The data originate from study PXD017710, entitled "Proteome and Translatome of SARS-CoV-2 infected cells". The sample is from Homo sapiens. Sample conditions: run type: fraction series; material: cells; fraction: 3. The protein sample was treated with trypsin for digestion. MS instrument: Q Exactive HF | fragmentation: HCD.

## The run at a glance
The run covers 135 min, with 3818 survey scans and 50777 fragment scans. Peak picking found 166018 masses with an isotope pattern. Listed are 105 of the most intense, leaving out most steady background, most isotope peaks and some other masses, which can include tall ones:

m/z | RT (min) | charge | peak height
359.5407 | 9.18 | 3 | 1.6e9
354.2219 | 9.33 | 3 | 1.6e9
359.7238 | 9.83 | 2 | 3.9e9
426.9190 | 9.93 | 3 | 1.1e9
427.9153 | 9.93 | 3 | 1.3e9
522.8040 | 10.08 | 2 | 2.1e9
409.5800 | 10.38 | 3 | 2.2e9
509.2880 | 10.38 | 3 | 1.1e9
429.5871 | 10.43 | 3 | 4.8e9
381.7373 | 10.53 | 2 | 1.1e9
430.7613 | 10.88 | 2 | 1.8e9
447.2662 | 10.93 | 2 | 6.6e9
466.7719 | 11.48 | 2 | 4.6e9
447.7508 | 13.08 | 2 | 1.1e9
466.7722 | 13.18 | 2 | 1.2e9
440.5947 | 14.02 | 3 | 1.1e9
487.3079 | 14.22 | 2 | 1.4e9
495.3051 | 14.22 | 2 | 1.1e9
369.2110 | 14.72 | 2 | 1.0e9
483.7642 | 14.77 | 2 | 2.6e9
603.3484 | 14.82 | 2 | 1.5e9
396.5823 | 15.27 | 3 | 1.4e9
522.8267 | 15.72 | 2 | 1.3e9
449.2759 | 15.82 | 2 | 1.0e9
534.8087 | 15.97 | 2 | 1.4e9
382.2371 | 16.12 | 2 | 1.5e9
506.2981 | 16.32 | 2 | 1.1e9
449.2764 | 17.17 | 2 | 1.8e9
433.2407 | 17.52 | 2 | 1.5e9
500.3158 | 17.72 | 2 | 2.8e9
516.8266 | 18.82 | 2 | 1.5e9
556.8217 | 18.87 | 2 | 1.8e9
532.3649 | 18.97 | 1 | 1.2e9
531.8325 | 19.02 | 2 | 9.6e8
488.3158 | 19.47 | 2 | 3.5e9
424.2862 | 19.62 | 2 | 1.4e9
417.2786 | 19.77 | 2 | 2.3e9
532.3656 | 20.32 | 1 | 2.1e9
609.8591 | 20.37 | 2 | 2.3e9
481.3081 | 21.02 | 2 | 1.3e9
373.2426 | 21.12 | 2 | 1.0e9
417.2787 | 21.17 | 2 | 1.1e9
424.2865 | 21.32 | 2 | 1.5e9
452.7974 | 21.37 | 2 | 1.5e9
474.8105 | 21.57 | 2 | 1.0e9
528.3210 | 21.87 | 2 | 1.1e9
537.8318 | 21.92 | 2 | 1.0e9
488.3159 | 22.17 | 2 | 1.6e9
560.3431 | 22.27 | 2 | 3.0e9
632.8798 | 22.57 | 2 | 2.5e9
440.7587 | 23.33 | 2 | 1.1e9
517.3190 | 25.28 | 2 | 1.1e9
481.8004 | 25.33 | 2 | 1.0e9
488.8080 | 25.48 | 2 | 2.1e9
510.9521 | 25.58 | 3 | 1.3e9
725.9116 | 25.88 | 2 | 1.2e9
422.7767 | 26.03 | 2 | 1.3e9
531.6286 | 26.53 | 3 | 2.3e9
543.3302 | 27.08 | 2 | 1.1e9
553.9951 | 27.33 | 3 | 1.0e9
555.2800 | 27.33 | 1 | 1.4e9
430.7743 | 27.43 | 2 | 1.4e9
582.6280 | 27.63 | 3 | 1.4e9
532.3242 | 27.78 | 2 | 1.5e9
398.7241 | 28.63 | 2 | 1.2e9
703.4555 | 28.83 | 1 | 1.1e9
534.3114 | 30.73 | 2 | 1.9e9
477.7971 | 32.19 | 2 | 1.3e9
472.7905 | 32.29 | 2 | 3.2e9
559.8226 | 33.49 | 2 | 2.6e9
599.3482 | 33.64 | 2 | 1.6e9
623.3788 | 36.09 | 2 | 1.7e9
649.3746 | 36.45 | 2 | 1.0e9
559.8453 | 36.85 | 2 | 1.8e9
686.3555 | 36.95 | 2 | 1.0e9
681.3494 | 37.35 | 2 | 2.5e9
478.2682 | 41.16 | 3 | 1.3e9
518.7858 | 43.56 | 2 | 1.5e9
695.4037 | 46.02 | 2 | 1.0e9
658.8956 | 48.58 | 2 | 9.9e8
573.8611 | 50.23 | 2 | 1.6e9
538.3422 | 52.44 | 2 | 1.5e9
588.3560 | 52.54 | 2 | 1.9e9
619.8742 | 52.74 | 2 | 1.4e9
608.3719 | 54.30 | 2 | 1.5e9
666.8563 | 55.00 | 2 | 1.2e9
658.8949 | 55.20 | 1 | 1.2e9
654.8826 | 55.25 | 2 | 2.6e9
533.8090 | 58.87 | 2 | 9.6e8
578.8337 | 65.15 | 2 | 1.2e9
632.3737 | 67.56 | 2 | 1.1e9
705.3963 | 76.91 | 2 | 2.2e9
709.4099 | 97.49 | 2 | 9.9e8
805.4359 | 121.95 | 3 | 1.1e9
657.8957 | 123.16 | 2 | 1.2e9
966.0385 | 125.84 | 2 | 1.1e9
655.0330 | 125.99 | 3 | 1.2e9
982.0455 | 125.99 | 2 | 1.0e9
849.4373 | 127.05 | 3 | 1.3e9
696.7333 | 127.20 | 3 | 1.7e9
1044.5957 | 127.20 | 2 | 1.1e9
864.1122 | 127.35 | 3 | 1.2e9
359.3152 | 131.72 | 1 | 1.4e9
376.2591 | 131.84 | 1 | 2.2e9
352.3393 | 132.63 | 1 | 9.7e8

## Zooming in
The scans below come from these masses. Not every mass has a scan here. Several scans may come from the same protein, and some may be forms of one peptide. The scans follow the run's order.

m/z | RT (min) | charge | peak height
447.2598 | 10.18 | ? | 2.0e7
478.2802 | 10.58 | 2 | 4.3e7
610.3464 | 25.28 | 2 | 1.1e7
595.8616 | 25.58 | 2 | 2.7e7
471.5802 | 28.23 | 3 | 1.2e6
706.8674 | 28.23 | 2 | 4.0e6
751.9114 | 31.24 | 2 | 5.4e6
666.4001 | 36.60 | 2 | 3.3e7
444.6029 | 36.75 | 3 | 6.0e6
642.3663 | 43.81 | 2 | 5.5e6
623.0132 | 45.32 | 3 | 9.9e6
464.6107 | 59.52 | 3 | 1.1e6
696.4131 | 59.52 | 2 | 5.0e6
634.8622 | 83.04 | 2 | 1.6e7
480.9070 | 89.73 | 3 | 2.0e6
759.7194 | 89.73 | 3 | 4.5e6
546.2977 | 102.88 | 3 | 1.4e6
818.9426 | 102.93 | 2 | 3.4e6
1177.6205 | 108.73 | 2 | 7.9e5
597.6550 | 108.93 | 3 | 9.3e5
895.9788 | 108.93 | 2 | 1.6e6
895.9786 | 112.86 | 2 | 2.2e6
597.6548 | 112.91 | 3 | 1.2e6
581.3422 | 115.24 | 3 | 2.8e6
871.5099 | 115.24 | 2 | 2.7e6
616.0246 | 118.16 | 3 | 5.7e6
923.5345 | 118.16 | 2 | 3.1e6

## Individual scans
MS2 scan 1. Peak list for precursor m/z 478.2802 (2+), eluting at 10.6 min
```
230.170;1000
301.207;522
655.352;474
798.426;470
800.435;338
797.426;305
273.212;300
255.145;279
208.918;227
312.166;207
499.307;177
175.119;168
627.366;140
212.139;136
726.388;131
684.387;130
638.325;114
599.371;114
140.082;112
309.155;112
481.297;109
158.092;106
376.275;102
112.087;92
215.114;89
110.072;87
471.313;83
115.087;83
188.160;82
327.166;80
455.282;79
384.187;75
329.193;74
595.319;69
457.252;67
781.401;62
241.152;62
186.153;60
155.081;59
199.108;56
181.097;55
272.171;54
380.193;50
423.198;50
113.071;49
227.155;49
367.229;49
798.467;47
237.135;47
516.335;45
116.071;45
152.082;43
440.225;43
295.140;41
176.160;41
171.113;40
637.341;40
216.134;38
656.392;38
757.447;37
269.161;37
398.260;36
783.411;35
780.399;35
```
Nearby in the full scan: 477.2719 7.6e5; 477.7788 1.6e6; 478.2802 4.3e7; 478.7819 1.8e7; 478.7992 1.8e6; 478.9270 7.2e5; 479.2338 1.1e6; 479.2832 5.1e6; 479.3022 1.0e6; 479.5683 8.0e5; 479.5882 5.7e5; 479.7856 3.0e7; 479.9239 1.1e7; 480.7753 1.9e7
Peaks accounted for:
175.119,y1 +R
272.171,y2 +P
329.193,y3 +G
457.252,y4 +Q
655.352,y6 +PT
301.207,b1 +(tmt)-A
398.260,b2 +P
499.307,b3 +T
627.366,b4 +Q
684.387,b5 +G
158.092,y1-NH3
255.145,y2-NH3
312.166,y3-NH3
440.225,y4-NH3
637.341,y6-H2O
638.325,y6-NH3
481.297,b3-H2O
273.212,a1
471.313,a3
599.371,a4
656.392,a5
309.155,PTQ-H2O internal
327.166,PTQ internal
384.187,PTQG internal
112.087,immonium R-NH3
230.170,cleaved tag
Candidates:
1. (tmt)-APTQGPR, probability 99%

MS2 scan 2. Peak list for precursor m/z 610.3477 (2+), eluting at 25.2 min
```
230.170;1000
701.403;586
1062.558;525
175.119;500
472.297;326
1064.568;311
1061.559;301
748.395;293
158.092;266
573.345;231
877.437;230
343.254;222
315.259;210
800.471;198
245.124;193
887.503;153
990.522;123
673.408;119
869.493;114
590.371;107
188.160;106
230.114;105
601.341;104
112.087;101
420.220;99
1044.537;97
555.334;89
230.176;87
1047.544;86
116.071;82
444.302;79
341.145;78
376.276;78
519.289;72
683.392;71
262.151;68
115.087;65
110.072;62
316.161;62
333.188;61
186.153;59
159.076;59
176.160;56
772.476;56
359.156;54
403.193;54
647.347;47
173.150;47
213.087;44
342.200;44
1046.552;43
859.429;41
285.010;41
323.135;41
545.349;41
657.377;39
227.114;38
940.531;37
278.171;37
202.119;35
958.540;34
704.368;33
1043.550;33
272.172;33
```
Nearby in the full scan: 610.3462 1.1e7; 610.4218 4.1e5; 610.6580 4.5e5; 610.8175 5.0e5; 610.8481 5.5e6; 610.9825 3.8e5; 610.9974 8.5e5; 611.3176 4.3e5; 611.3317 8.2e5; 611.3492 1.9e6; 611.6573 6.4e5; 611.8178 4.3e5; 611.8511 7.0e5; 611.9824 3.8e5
Peaks accounted for:
175.119,y1 +R
262.151,y2 +S
333.188,y3 +A
420.220,y4 +S
519.289,y5 +V
647.347,y6 +Q
748.395,y7 +T
877.437,y8 +E
343.254,b1 +(tmt)-L
472.297,b2 +E
573.345,b3 +T
701.403,b4 +Q
800.471,b5 +V
887.503,b6 +S
958.540,b7 +A
158.092,y1-NH3
245.124,y2-NH3
316.161,y3-NH3
403.193,y4-NH3
859.429,y8-H2O
555.334,b3-H2O
683.392,b4-H2O
869.493,b6-H2O
940.531,b7-H2O
315.259,a1
444.302,a2
545.349,a3
673.408,a4
772.476,a5
601.341,parent-H2O++
159.076,SA internal
202.119,TQ-CO internal
230.114,TQ internal
341.145,ETQ-H2O internal
359.156,ETQ internal
112.087,immonium R-NH3
230.170,cleaved tag
Candidates:
1. (tmt)-LETQVSASR, probability 99%

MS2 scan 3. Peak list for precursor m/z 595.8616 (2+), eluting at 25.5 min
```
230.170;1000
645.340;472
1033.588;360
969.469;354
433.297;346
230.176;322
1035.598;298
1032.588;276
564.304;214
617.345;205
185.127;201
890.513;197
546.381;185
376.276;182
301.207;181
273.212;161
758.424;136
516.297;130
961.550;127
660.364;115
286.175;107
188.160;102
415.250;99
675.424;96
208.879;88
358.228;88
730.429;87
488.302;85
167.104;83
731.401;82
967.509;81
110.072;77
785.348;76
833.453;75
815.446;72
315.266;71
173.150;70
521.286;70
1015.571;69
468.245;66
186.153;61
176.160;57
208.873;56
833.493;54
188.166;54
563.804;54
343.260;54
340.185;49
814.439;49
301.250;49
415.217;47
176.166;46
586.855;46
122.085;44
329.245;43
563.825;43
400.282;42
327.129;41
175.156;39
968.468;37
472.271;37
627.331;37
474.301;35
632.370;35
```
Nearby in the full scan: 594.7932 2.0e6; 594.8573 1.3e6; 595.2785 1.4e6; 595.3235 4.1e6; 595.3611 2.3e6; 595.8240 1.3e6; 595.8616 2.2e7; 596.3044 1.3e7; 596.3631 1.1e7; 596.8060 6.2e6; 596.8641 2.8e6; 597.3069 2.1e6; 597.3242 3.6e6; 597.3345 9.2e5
Peaks accounted for:
376.276,y1 +K(tmt)
433.297,y2 +G
546.381,y3 +I
675.424,y4 +E
833.493,y6 +GT
890.513,y7 +G
301.207,b1 +(tmt)-A
358.228,b2 +G
415.250,b3 +G
516.297,b4 +T
645.340,b5 +E
758.424,b6 +I
815.446,b7 +G
627.331,b5-H2O
273.212,a1
488.302,a4
617.345,a5
730.429,a6
586.855,parent-H2O++
230.170,cleaved tag
Candidates:
1. (tmt)-AGGTEIGK(tmt), probability 99%

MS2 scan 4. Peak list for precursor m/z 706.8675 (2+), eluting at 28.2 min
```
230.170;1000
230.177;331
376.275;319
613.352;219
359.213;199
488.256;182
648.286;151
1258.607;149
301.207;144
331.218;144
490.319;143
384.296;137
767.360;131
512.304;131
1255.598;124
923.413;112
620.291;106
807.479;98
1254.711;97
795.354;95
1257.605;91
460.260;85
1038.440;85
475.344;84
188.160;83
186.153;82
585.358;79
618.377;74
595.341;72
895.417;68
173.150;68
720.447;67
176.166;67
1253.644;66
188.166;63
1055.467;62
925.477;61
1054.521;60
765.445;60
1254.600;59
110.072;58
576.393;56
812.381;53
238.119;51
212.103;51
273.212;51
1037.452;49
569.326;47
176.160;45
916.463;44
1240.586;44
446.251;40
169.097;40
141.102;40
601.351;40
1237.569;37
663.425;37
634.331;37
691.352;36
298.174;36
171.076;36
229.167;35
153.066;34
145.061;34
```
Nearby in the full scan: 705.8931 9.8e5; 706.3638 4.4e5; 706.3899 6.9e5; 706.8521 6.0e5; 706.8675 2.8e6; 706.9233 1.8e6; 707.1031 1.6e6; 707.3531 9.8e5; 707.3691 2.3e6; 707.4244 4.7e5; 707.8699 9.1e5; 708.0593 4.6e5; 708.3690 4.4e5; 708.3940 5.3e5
Peaks accounted for:
376.275,y1 +K(tmt)
490.319,y2 +N
618.377,y3 +Q
765.445,y4 +F
925.477,y5 +C(cam)
1054.521,y6 +E
359.213,b1 +(tmt)-E
488.256,b2 +E
648.286,b3 +C(cam)
795.354,b4 +F
923.413,b5 +Q
1037.452,b6 +N
601.351,y3-NH3
331.218,a1
460.260,a2
620.291,a3
767.360,a4
895.417,a5
230.170,cleaved tag
Candidates:
1. (tmt)-EEC(cam)FQNK(tmt), probability 99%
Probable second peptide in the scan: (tmt)-APNTPASGANGDGSM(ox)SQTQSGSTVK(tmt) [z=4] - y2 475.344, b3 512.304, y3 576.393, b4 613.352, y4 663.425, y5 720.447, y6 807.479

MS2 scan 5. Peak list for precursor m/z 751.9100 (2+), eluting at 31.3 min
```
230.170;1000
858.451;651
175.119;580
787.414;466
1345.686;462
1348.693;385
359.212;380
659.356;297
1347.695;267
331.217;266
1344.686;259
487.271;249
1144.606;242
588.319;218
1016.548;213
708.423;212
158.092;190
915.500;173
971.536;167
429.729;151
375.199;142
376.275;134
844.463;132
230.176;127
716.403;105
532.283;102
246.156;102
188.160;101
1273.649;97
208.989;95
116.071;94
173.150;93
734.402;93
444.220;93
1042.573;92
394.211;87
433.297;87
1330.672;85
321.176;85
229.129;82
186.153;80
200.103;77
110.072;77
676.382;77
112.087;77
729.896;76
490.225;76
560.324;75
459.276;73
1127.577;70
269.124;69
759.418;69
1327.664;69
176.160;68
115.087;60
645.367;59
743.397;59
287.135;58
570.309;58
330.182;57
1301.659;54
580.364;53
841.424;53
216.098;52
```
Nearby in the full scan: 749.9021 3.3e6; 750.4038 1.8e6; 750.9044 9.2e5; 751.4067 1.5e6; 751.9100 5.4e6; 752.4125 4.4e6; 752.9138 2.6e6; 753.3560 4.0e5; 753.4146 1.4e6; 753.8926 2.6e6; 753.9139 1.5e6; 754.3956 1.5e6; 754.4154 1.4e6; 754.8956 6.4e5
Peaks accounted for:
175.119,y1 +R
246.156,y2 +A
532.283,y5 +ANT
645.367,y6 +I
716.403,y7 +A
844.463,y8 +Q
915.500,y9 +A
1016.548,y10 +T
1144.606,y11 +Q
359.212,b1 +(tmt)-E
487.271,b2 +Q
588.319,b3 +T
659.356,b4 +A
787.414,b5 +Q
858.451,b6 +A
971.536,b7 +I
1042.573,b8 +A
158.092,y1-NH3
229.129,y2-NH3
444.220,y4-NH3
1127.577,y11-NH3
570.309,b3-H2O
841.424,b6-NH3
331.217,a1
459.276,a2
560.324,a3
759.418,a5
743.397,parent-NH3++
200.103,AQ internal
216.098,NT internal
269.124,ANT-H2O internal
287.135,ANT internal
112.087,immonium R-NH3
230.170,cleaved tag
Candidates:
1. (tmt)-EQTAQAIANTAR, probability 99%

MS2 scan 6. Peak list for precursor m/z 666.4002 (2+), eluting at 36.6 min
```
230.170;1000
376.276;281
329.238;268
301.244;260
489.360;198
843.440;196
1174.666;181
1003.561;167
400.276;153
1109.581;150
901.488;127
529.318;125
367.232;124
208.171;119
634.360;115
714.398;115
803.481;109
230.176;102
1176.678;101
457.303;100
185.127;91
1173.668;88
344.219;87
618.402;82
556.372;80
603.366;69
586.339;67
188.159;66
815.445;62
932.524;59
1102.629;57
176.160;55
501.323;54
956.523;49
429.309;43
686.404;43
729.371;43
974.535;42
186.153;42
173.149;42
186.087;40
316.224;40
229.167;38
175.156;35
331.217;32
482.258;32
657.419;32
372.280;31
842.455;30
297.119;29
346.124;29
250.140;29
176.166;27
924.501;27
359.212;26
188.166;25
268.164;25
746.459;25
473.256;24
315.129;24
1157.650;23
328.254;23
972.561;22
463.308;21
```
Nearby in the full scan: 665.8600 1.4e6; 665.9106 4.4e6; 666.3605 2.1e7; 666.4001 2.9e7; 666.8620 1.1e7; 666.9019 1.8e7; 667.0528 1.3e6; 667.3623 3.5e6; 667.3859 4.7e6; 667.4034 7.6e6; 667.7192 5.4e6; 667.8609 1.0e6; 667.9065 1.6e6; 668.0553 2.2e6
Peaks accounted for:
376.276,y1 +K(tmt)
489.360,y2 +L
618.402,y3 +E
746.459,y4 +Q
803.481,y5 +G
932.524,y6 +E
1003.561,y7 +A
329.238,b1 +(tmt)-V
400.276,b2 +A
529.318,b3 +E
586.339,b4 +G
714.398,b5 +Q
843.440,b6 +E
956.523,b7 +L
301.244,a1
372.280,a2
501.323,a3
686.404,a5
815.445,a6
297.119,EGQ-H2O internal
315.129,EGQ internal
230.170,cleaved tag
Candidates:
1. (tmt)-VAEGQELK(tmt), probability 99%

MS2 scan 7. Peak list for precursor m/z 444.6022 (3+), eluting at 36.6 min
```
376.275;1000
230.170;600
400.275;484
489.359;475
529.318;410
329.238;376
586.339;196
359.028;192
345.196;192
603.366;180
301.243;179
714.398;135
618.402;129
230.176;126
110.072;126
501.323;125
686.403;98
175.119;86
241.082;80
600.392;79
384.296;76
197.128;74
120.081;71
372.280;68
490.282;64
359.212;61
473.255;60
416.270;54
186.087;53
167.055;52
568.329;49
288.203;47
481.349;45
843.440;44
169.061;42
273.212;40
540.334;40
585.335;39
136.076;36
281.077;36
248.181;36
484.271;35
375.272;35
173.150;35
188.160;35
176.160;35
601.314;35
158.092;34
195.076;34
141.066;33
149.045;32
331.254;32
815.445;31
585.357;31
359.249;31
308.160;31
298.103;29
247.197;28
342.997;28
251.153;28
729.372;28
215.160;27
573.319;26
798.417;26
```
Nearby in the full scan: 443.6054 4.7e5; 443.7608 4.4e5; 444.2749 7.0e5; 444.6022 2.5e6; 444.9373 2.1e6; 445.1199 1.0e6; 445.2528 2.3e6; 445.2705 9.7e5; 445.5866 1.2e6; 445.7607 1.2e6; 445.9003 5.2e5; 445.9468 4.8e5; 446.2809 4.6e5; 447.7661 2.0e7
The same neutral mass as scan 6, in a different charge state and at about the same time. The peaks in common include that scan's b2, b3, b4, b5, b6, y1, y2 and y3.
Peaks accounted for:
376.275,y1 +K(tmt)
489.359,y2 +L
618.402,y3 +E
329.238,b1 +(tmt)-V
400.275,b2 +A
529.318,b3 +E
586.339,b4 +G
714.398,b5 +Q
843.440,b6 +E
359.249,y1-NH3
600.392,y3-H2O
568.329,b4-H2O
301.243,a1
372.280,a2
501.323,a3
686.403,a5
815.445,a6
158.092,GQ-CO internal
186.087,GQ internal
230.170,cleaved tag
Candidates:
1. (tmt)-VAEGQELK(tmt), probability 99%

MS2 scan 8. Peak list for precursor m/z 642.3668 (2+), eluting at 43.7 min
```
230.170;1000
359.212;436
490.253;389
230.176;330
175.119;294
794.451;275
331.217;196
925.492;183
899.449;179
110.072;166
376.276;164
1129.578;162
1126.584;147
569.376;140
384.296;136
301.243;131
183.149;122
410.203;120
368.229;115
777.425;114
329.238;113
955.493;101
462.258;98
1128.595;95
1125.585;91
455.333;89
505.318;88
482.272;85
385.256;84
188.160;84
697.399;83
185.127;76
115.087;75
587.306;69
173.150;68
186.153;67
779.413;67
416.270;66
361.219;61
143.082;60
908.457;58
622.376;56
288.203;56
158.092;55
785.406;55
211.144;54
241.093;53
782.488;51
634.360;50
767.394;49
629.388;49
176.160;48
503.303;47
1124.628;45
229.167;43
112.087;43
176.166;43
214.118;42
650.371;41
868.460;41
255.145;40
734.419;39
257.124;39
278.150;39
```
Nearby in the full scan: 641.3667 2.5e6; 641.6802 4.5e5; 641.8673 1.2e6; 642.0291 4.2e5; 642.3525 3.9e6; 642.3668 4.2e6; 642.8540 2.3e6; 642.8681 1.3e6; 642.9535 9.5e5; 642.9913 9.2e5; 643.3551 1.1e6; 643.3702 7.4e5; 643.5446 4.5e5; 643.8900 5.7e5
Peaks accounted for:
376.276,y1 +K(tmt)
505.318,y2 +E
634.360,y3 +E
868.460,y5 +SF
955.493,y6 +S
329.238,b1 +(tmt)-V
416.270,b2 +S
503.303,b3 +S
650.371,b4 +F
779.413,b5 +E
908.457,b6 +E
301.243,a1
622.376,a4
230.170,cleaved tag
Candidates:
1. (tmt)-VSSFEEK(tmt), probability 90%

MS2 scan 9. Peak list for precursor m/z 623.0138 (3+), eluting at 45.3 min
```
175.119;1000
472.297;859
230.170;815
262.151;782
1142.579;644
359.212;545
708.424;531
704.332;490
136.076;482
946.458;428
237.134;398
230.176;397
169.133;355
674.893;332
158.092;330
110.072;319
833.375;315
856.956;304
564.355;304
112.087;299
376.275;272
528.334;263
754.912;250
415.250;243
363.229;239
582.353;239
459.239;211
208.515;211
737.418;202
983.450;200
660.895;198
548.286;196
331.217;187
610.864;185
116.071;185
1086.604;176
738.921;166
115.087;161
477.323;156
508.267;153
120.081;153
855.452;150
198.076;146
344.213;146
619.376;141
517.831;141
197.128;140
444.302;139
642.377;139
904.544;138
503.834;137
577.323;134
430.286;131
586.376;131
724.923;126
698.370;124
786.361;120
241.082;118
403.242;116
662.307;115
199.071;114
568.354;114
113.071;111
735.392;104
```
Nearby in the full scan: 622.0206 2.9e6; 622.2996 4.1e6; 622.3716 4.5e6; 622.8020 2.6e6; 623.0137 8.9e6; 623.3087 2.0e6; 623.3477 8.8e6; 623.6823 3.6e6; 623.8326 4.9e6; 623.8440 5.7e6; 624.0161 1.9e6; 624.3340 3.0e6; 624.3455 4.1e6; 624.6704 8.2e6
Peaks accounted for:
175.119,y1 +R
704.332,y6
833.375,y7 +E
946.458,y8 +L
1142.579,y10 +PV
698.370,y12++ +PR
754.912,y13++ +L
359.212,b1 +(tmt)-E
472.297,b2 +L
363.229,b4++ +PR
517.831,b7++ +PVL
582.353,b8++ +E
610.864,b9++ +G
674.893,b10++ +Q
738.921,b11++ +Q
158.092,y1-NH3
708.424,b4-NH3
403.242,b5-NH3++
904.544,b6-NH3
331.217,a1
444.302,a2
169.133,PV-CO internal
197.128,PV internal
112.087,immonium R-NH3
230.170,cleaved tag
Candidates:
1. (tmt)-ELPRPVLEGQQSER, probability 99%

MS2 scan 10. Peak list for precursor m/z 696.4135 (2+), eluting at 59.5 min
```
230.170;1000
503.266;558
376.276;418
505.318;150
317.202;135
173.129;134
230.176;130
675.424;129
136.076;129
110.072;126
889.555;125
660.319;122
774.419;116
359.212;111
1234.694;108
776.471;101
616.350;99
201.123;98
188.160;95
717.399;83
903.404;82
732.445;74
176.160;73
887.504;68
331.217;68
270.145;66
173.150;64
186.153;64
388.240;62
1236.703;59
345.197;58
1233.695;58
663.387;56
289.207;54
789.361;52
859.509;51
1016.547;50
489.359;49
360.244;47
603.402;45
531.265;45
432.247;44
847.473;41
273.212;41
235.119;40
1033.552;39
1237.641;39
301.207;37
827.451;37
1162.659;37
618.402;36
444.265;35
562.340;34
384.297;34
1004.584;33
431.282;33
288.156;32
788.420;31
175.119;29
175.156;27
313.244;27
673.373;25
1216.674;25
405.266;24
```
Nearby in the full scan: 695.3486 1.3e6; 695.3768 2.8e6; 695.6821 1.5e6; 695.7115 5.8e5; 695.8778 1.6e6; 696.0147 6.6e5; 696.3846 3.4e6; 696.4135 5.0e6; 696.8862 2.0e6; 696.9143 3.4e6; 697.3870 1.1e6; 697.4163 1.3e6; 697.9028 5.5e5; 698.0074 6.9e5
Peaks accounted for:
376.276,y1 +K(tmt)
505.318,y2 +E
618.402,y3 +L
675.424,y4 +G
776.471,y5 +T
889.555,y6 +L
1004.584,y7 +D
317.202,b1 +(tmt)-S
388.240,b2 +A
503.266,b3 +D
616.350,b4 +L
717.399,b5 +T
774.419,b6 +G
887.504,b7 +L
1016.547,b8 +E
289.207,a1
360.244,a2
859.509,a7
230.170,cleaved tag
Candidates:
1. (tmt)-SADLTGLEK(tmt), probability 99%

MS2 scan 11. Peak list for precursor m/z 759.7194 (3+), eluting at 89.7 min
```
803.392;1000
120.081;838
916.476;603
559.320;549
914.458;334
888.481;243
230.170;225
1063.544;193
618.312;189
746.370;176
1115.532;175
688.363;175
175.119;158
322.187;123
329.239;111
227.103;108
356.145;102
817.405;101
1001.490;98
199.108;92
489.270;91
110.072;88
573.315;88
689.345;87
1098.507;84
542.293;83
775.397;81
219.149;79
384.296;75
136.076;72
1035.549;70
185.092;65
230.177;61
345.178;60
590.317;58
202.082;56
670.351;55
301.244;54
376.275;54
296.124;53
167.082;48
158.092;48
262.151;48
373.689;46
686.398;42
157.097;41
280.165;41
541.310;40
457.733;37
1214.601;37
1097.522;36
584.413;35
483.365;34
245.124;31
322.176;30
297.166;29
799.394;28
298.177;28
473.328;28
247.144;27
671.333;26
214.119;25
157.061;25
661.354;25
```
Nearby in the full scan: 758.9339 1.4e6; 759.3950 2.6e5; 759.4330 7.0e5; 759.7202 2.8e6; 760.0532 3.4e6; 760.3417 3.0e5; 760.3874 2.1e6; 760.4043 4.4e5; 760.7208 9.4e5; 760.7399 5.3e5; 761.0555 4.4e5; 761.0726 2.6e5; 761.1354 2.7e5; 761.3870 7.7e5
Peaks accounted for:
175.119,y1 +R
262.151,y2 +S
559.320,y5 +PSL
280.165,y5++
688.363,y6 +E
817.405,y7 +E
914.458,y8 +P
457.733,y8++
1001.490,y9 +S
1115.532,y10 +N
1214.601,y11 +V
329.239,b1 +(tmt)-V
489.270,b2 +C(cam)
618.312,b3 +E
689.345,b4 +A
746.370,b5 +G
803.392,b6 +G
916.476,b7 +L
1063.544,b8 +F
158.092,y1-NH3
245.124,y2-NH3
541.310,y5-H2O
542.293,y5-NH3
670.351,y6-H2O
799.394,y7-H2O
1097.522,y10-H2O
1098.507,y10-NH3
671.333,b4-H2O
301.244,a1
590.317,a3
661.354,a4
775.397,a6
888.481,a7
1035.549,a8
157.097,SP-CO internal
167.082,SP-H2O internal
185.092,SP internal
199.108,PE-CO internal
202.082,NS internal
214.119,VN internal
219.149,FV-CO internal
227.103,PE internal
247.144,FV internal
298.177,PSL internal
356.145,PEE internal
120.081,immonium F
230.170,cleaved tag
Candidates:
1. (tmt)-VC(cam)EAGGLFVNSPEEPSLSR, probability 99%

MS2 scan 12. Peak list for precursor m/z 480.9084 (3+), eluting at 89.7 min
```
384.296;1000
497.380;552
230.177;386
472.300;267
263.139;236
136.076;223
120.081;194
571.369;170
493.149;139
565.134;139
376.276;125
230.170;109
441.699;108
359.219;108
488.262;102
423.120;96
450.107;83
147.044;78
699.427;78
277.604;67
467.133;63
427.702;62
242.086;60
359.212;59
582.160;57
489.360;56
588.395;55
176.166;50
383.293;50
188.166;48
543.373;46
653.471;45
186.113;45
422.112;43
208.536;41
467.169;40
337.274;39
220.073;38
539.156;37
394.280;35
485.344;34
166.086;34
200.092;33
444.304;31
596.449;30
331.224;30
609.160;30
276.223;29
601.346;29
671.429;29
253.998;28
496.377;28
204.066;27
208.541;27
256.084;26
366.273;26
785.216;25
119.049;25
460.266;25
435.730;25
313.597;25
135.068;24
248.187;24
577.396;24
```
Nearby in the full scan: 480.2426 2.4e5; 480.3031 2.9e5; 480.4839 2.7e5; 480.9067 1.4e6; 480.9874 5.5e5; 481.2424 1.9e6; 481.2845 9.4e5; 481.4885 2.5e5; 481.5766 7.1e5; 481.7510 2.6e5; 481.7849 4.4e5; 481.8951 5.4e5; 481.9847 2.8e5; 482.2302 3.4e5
Peaks accounted for: -
Candidates: no confident match

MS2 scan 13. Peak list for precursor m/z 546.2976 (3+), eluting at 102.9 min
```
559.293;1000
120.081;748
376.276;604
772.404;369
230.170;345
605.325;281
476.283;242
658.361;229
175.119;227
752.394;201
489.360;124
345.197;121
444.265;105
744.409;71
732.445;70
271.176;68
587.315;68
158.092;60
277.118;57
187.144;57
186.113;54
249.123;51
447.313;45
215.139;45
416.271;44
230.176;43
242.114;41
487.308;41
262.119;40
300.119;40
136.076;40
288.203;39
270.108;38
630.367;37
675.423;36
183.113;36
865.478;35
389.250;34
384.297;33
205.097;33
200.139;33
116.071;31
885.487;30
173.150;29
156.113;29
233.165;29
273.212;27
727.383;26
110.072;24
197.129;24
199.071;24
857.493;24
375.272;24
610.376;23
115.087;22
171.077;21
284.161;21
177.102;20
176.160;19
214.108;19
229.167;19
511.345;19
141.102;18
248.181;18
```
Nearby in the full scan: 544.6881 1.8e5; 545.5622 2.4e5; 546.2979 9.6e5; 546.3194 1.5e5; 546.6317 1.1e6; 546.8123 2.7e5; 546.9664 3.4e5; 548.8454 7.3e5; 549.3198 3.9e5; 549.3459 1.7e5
Peaks accounted for:
175.119,y1 +R
288.203,y2 +I
389.250,y3 +T
476.283,y4 +S
605.325,y5 +E
752.394,y6 +F
865.478,y7 +L
345.197,b1 +(tmt)-D
444.265,b2 +V
559.293,b3 +D
658.361,b4 +V
772.404,b5 +N
885.487,b6 +L
158.092,y1-NH3
271.176,y2-NH3
587.315,y5-H2O
416.271,a2
630.367,a4
744.409,a5
857.493,a6
187.144,TI-CO internal
197.129,TI-H2O internal
215.139,TI internal
249.123,FE-CO internal
277.118,FE internal
120.081,immonium F
230.170,cleaved tag
Candidates:
1. (tmt)-DVDVNLFESTIR, probability 99%

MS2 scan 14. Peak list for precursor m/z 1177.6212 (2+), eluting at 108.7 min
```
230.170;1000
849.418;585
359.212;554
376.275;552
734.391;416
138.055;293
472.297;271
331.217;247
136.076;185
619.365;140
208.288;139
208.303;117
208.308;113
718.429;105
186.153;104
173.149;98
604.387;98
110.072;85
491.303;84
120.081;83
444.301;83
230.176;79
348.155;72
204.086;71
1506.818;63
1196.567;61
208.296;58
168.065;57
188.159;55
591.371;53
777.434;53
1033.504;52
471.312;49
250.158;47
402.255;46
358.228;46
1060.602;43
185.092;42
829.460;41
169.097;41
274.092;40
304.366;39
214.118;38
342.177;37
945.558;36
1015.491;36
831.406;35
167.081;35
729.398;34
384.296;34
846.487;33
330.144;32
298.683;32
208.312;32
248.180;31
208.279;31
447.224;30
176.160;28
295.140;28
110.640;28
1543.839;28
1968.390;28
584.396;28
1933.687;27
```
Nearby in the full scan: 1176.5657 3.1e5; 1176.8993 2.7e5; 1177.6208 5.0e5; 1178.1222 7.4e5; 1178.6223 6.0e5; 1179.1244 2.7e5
Peaks accounted for:
376.275,y1 +K(tmt)
491.303,y2 +D
604.387,y3 +L
718.429,y4 +N
846.487,y5 +Q
945.558,y6 +V
359.212,b1 +(tmt)-E
472.297,b2 +L
619.365,b3 +F
734.391,b4 +D
849.418,b5 +D
1033.504,b7 +PS
1196.567,b8 +Y
829.460,y5-NH3
831.406,b5-H2O
1015.491,b7-H2O
331.217,a1
444.301,a2
591.371,a3
167.081,PS-H2O internal
185.092,PS internal
214.118,VN internal
330.144,PSY-H2O internal
342.177,NVQ internal
348.155,PSY internal
447.224,PSYV internal
120.081,immonium F
136.076,immonium Y
230.170,cleaved tag
Candidates:
1. (tmt)-ELFDDPSYVNVQNLDK(tmt), probability 99%

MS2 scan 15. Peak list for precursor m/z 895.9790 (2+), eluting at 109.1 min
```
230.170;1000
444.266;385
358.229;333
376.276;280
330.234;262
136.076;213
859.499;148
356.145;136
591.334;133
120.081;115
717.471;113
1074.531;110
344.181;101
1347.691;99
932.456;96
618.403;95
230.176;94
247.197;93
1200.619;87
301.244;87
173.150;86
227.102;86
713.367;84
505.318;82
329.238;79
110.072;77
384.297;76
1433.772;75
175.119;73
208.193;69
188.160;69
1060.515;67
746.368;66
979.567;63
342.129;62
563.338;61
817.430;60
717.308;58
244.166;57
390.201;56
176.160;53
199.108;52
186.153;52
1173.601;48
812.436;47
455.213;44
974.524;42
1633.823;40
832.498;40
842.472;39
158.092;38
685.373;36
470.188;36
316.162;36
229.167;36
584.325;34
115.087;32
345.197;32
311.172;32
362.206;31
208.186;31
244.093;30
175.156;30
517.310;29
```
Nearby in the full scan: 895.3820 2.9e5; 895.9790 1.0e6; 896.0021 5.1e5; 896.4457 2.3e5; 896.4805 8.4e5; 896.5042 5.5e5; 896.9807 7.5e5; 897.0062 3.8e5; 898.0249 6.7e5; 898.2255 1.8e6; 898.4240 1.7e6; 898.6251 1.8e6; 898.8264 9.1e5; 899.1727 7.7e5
Peaks accounted for:
175.119,y1 +R
517.310,y5
859.499,y8 +QLT
974.524,y9 +D
1200.619,y11 +PQ(deam)
1347.691,y12 +F
329.238,b1 +(tmt)-V
444.266,b2 +D
591.334,b3 +F
817.430,b5 +PQ(deam)
932.456,b6 +D
1060.515,b7 +Q
1173.601,b8 +L
158.092,y1-NH3
316.162,y3-NH3
842.472,y8-NH3
301.244,a1
563.338,a3
342.129,PQ(deam)D internal
470.188,PQ(deam)DQ internal
120.081,immonium F
230.170,cleaved tag
Candidates:
1. (tmt)-VDFPQ(deam)DQLTALTGR, probability 98%

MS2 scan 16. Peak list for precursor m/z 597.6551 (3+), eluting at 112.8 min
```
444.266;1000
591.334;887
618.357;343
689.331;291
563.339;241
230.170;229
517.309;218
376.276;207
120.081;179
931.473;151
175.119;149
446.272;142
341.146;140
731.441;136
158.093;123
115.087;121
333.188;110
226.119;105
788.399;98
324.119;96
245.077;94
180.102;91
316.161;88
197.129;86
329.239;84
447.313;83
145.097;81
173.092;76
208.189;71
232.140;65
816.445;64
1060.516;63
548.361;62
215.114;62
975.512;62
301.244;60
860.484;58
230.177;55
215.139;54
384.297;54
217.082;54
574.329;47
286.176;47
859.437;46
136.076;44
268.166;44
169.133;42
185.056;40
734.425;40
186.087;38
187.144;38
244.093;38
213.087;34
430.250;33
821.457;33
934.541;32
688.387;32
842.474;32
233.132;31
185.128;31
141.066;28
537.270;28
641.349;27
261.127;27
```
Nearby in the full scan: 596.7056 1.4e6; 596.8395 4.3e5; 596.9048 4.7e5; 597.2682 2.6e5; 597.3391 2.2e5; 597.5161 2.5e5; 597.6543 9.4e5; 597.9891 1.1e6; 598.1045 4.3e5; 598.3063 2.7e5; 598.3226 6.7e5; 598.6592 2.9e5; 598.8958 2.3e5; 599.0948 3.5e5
The same neutral mass as scan 15, at another charge, but 4 min later. A modification may sit on another residue here, which would move the fragments between the two sites. The peaks in common include that scan's b1, b2, b3, b7, y1 and y5.
Peaks accounted for:
175.119,y1 +R
232.140,y2 +G
333.188,y3 +T
446.272,y4 +L
517.309,y5 +A
618.357,y6 +T
731.441,y7 +L
860.484,y8 +Q(deam)
975.512,y9 +D
329.239,b1 +(tmt)-V
444.266,b2 +D
591.334,b3 +F
688.387,b4 +P
816.445,b5 +Q
931.473,b6 +D
1060.516,b7 +Q(deam)
158.093,y1-NH3
215.114,y2-NH3
316.161,y3-NH3
842.474,y8-H2O
301.244,a1
563.339,a3
145.097,TA-CO internal
173.092,TA internal
185.128,AL internal
187.144,LT-CO internal
197.129,LT-H2O internal
215.139,LT internal
217.082,DQ(deam)-CO internal
226.119,PQ internal
244.093,QD internal
245.077,DQ(deam) internal
268.166,LTA-H2O internal
286.176,LTA internal
341.146,PQD internal
120.081,immonium F
230.170,cleaved tag
Candidates:
1. (tmt)-VDFPQDQ(deam)LTALTGR, probability 99%

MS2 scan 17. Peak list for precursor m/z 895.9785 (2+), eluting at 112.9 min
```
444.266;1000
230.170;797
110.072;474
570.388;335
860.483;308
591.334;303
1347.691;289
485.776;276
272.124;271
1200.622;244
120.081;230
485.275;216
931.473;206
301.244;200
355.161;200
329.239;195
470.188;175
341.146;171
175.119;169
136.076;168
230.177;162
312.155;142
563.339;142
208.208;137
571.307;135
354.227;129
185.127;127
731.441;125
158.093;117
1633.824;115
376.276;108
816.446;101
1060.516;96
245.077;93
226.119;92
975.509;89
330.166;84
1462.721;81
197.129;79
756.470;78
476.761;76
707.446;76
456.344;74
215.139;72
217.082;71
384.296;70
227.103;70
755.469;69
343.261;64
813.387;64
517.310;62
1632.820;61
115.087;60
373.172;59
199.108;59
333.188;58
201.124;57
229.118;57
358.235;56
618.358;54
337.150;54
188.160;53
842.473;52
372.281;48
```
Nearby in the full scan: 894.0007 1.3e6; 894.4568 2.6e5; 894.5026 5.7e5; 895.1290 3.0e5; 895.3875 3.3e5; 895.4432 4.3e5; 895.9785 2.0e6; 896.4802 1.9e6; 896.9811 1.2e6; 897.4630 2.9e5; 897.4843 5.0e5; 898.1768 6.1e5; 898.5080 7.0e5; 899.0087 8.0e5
Same precursor as scan 15, but 4 min later. A modification may sit on another residue here, which would move the fragments between the two sites. Recurring here: that scan's b1, b2, b3, b7, y1, y5, y11 and y12.
Peaks accounted for:
175.119,y1 +R
333.188,y3 +TG
517.310,y5 +AL
618.358,y6 +T
731.441,y7 +L
860.483,y8 +Q(deam)
975.509,y9 +D
1200.622,y11 +PQ
1347.691,y12 +F
1462.721,y13 +D
329.239,b1 +(tmt)-V
444.266,b2 +D
591.334,b3 +F
816.446,b5 +PQ
931.473,b6 +D
1060.516,b7 +Q(deam)
158.093,y1-NH3
842.473,y8-H2O
301.244,a1
563.339,a3
185.127,AL internal
197.129,LT-H2O internal
215.139,LT internal
217.082,DQ(deam)-CO internal
226.119,PQ internal
245.077,DQ(deam) internal
341.146,PQD internal
470.188,PQDQ(deam) internal
120.081,immonium F
230.170,cleaved tag
Candidates:
1. (tmt)-VDFPQDQ(deam)LTALTGR, probability 99%

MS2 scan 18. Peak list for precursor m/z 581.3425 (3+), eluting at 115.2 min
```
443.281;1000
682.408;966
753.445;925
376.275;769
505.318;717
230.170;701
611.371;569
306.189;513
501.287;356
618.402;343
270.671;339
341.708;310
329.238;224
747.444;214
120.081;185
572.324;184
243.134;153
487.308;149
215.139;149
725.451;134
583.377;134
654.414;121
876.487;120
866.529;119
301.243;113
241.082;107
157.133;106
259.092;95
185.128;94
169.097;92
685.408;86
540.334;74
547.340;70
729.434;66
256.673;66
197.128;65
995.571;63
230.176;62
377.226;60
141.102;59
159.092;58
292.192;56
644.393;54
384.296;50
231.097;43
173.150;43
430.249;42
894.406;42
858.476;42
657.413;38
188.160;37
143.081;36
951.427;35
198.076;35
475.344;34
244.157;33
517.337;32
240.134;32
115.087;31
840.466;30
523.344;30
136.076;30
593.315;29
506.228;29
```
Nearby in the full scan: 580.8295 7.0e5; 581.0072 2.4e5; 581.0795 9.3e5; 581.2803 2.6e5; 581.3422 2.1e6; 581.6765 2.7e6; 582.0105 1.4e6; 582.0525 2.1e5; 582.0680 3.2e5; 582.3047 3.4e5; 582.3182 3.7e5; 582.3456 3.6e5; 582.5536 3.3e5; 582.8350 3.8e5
Peaks accounted for:
376.275,y1 +K(tmt)
505.318,y2 +E
618.402,y3 +L
747.444,y4 +E
876.487,y5 +E
329.238,b1 +(tmt)-V
443.281,b2 +N
540.334,b3 +P
611.371,b4 +A
682.408,b5 +A
753.445,b6 +A
866.529,b7 +L
995.571,b8 +E
487.308,y2-H2O
244.157,y2-H2O++
729.434,y4-H2O
858.476,y5-H2O
301.243,a1
583.377,a4
654.414,a5
725.451,a6
115.087,AA-CO internal
141.102,PA-CO internal
143.081,AA internal
157.133,AL-CO internal
169.097,PA internal
185.128,AL internal
215.139,LE-CO internal
231.097,EE-CO internal
240.134,PAA internal
241.082,EE-H2O internal
243.134,LE internal
259.092,EE internal
230.170,cleaved tag
Candidates:
1. (tmt)-VNPAAALEELEK(tmt), probability 99%

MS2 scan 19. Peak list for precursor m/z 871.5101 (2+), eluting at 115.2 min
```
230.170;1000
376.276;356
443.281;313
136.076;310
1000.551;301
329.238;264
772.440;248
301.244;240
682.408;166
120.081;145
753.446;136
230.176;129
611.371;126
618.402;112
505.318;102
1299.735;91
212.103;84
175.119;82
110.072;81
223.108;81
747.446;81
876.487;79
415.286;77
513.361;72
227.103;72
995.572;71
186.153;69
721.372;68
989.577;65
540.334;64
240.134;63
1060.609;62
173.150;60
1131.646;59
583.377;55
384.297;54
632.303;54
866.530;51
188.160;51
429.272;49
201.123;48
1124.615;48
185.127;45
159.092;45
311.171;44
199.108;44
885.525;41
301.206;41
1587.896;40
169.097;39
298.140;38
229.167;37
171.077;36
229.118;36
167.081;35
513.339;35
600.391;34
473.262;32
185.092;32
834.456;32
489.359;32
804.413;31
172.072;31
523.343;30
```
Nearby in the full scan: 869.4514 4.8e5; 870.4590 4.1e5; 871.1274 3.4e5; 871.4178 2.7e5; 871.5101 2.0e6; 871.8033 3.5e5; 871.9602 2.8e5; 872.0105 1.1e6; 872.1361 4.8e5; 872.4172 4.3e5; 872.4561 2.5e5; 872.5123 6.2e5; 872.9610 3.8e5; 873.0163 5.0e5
Same neutral mass as scan 18, in a different charge state and at about the same time. Recurring here: that scan's b6, b7, b8, y1, y2, y3, y4 and y5.
Peaks accounted for:
376.276,y1 +K(tmt)
505.318,y2 +E
618.402,y3 +L
747.446,y4 +E
876.487,y5 +E
989.577,y6 +L
1060.609,y7 +A
1131.646,y8 +A
1299.735,y10 +PA
329.238,b1 +(tmt)-V
443.281,b2 +N
540.334,b3 +P
611.371,b4 +A
682.408,b5 +A
753.446,b6 +A
866.530,b7 +L
995.572,b8 +E
1124.615,b9 +E
600.391,y3-H2O
301.244,a1
415.286,a2
583.377,a4
240.134,PAA internal
311.171,PAAA internal
230.170,cleaved tag
Candidates:
1. (tmt)-VNPAAALEELEK(tmt), probability 99%

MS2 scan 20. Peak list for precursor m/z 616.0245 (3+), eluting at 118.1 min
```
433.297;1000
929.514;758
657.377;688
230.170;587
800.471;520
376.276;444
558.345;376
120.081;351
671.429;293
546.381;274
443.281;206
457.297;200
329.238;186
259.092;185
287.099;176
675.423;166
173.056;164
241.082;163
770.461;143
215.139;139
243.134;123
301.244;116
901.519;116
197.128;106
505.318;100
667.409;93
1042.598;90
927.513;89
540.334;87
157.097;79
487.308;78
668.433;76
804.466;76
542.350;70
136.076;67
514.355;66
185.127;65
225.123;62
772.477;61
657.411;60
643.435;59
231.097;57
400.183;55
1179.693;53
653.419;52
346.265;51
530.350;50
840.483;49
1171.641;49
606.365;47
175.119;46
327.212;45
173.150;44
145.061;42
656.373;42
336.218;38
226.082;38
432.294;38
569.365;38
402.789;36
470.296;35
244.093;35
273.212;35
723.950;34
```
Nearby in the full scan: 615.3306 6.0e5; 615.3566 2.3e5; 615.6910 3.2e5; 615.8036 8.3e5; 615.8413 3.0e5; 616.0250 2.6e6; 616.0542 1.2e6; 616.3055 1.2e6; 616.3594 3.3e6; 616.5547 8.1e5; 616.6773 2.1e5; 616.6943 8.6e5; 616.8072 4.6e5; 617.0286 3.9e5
Peaks accounted for:
376.276,y1 +K(tmt)
433.297,y2 +G
546.381,y3 +L
675.423,y4 +E
804.466,y5 +E
329.238,b1 +(tmt)-V
457.297,b2 +Q
558.345,b3 +T
671.429,b4 +L
800.471,b5 +E
929.514,b6 +E
1042.598,b7 +L
1171.641,b8 +E
657.411,y4-H2O
540.334,b3-H2O
653.419,b4-H2O
301.244,a1
530.350,a3
643.435,a4
772.477,a5
901.519,a6
197.128,TL-H2O internal
215.139,TL internal
225.123,LE-H2O internal
231.097,EE-CO internal
241.082,EE-H2O internal
243.134,LE internal
259.092,EE internal
230.170,cleaved tag
Candidates:
1. (tmt)-VQTLEELEELGK(tmt), probability 99%

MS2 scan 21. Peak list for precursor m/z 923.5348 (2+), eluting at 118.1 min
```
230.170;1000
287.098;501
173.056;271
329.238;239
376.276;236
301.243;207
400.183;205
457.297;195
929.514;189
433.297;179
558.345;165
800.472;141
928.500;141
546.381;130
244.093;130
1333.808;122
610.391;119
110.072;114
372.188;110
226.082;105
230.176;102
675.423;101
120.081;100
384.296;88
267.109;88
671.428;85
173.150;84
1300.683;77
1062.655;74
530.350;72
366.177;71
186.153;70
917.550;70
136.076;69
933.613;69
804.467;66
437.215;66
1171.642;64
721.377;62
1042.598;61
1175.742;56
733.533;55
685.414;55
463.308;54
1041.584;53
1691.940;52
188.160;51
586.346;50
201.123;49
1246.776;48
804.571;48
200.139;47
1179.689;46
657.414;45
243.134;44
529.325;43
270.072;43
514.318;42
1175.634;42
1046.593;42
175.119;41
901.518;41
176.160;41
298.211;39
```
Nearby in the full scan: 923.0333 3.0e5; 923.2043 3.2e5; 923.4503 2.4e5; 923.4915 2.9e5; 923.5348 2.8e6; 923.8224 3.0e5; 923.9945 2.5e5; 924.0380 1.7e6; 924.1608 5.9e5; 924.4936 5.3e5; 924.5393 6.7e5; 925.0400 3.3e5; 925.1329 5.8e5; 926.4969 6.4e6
The same neutral mass as scan 20, at another charge and at about the same time. The peaks in common include that scan's b6, b7, b8, y1, y2, y3, y4 and y5.
Peaks accounted for:
376.276,y1 +K(tmt)
433.297,y2 +G
546.381,y3 +L
675.423,y4 +E
804.467,y5 +E
917.550,y6 +L
1046.593,y7 +E
1175.634,y8 +E
329.238,b1 +(tmt)-V
457.297,b2 +Q
558.345,b3 +T
671.428,b4 +L
800.472,b5 +E
929.514,b6 +E
1042.598,b7 +L
1171.642,b8 +E
1300.683,b9 +E
657.414,y4-H2O
301.243,a1
530.350,a3
901.518,a6
230.170,cleaved tag
Candidates:
1. (tmt)-VQTLEELEELGK(tmt), probability 99%

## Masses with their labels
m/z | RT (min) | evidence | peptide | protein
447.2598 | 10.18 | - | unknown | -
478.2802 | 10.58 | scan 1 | (tmt)-APTQGPR | TM7SF2
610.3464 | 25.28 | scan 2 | (tmt)-LETQVSASR | LAMB3
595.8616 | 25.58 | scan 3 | (tmt)-AGGTEIGK(tmt) | ZRANB2
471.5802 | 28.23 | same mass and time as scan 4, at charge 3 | (tmt)-EEC(cam)FQNK(tmt) | UTP14A
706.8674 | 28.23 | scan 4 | (tmt)-EEC(cam)FQNK(tmt) | UTP14A
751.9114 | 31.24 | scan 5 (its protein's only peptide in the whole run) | (tmt)-EQTAQAIANTAR | USP28 (rests on one peptide)
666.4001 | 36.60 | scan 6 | (tmt)-VAEGQELK(tmt) | TM7SF2
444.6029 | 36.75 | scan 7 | (tmt)-VAEGQELK(tmt) | TM7SF2
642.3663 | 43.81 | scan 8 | (tmt)-VSSFEEK(tmt) | MDH2
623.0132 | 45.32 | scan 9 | (tmt)-ELPRPVLEGQQSER | UTP14A (or a close relative)
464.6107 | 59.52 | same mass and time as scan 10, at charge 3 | (tmt)-SADLTGLEK(tmt) | LAMB3
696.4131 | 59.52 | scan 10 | (tmt)-SADLTGLEK(tmt) | LAMB3
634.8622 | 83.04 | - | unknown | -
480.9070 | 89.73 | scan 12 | unknown | -
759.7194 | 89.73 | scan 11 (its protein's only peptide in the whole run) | (tmt)-VC(cam)EAGGLFVNSPEEPSLSR | EPHX2 (rests on one peptide)
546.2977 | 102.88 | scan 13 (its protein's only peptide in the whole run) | (tmt)-DVDVNLFESTIR | MAN1B1 (rests on one peptide)
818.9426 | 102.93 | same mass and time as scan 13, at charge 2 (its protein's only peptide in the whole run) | (tmt)-DVDVNLFESTIR | MAN1B1 (rests on one peptide)
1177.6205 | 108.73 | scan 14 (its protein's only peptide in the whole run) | (tmt)-ELFDDPSYVNVQNLDK(tmt) | SHC1 (rests on one peptide)
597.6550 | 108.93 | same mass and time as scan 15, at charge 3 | (tmt)-VDFPQ(deam)DQLTALTGR | MDH2
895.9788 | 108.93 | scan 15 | (tmt)-VDFPQ(deam)DQLTALTGR | MDH2
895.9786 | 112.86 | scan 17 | (tmt)-VDFPQDQ(deam)LTALTGR | MDH2
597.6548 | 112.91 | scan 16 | (tmt)-VDFPQDQ(deam)LTALTGR | MDH2
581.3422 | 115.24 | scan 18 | (tmt)-VNPAAALEELEK(tmt) | UTP14A
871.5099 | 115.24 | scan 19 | (tmt)-VNPAAALEELEK(tmt) | UTP14A
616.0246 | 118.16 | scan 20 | (tmt)-VQTLEELEELGK(tmt) | UTP14A (or a close relative)
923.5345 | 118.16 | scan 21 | (tmt)-VQTLEELEELGK(tmt) | UTP14A (or a close relative)

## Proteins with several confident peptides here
- Scans 1, 6 and 7: 2 peptides of Delta(14)-sterol reductase TM7SF2 (TM7SF2, O76062). These scans cover residues 2-8 and 84-91 of its 418 residues.
- Scans 2 and 10: 2 peptides of Laminin subunit beta-3 (LAMB3, Q13751). These scans cover residues 870-878 and 1144-1152 of its 1172 residues.
- Scans 4, 9, 18, 19, 20 and 21: 4 peptides of U3 small nucleolar RNA-associated protein 14 homolog A (UTP14A, Q9BVJ6). These scans cover residues 274-285 and 508-540 of its 771 residues. 2 of the peptides could also come from a close relative.
- Scans 8, 15, 16 and 17: 2 peptides of Malate dehydrogenase, mitochondrial (MDH2, P40926). These scans cover residues 216-229 and 308-314 of its 338 residues.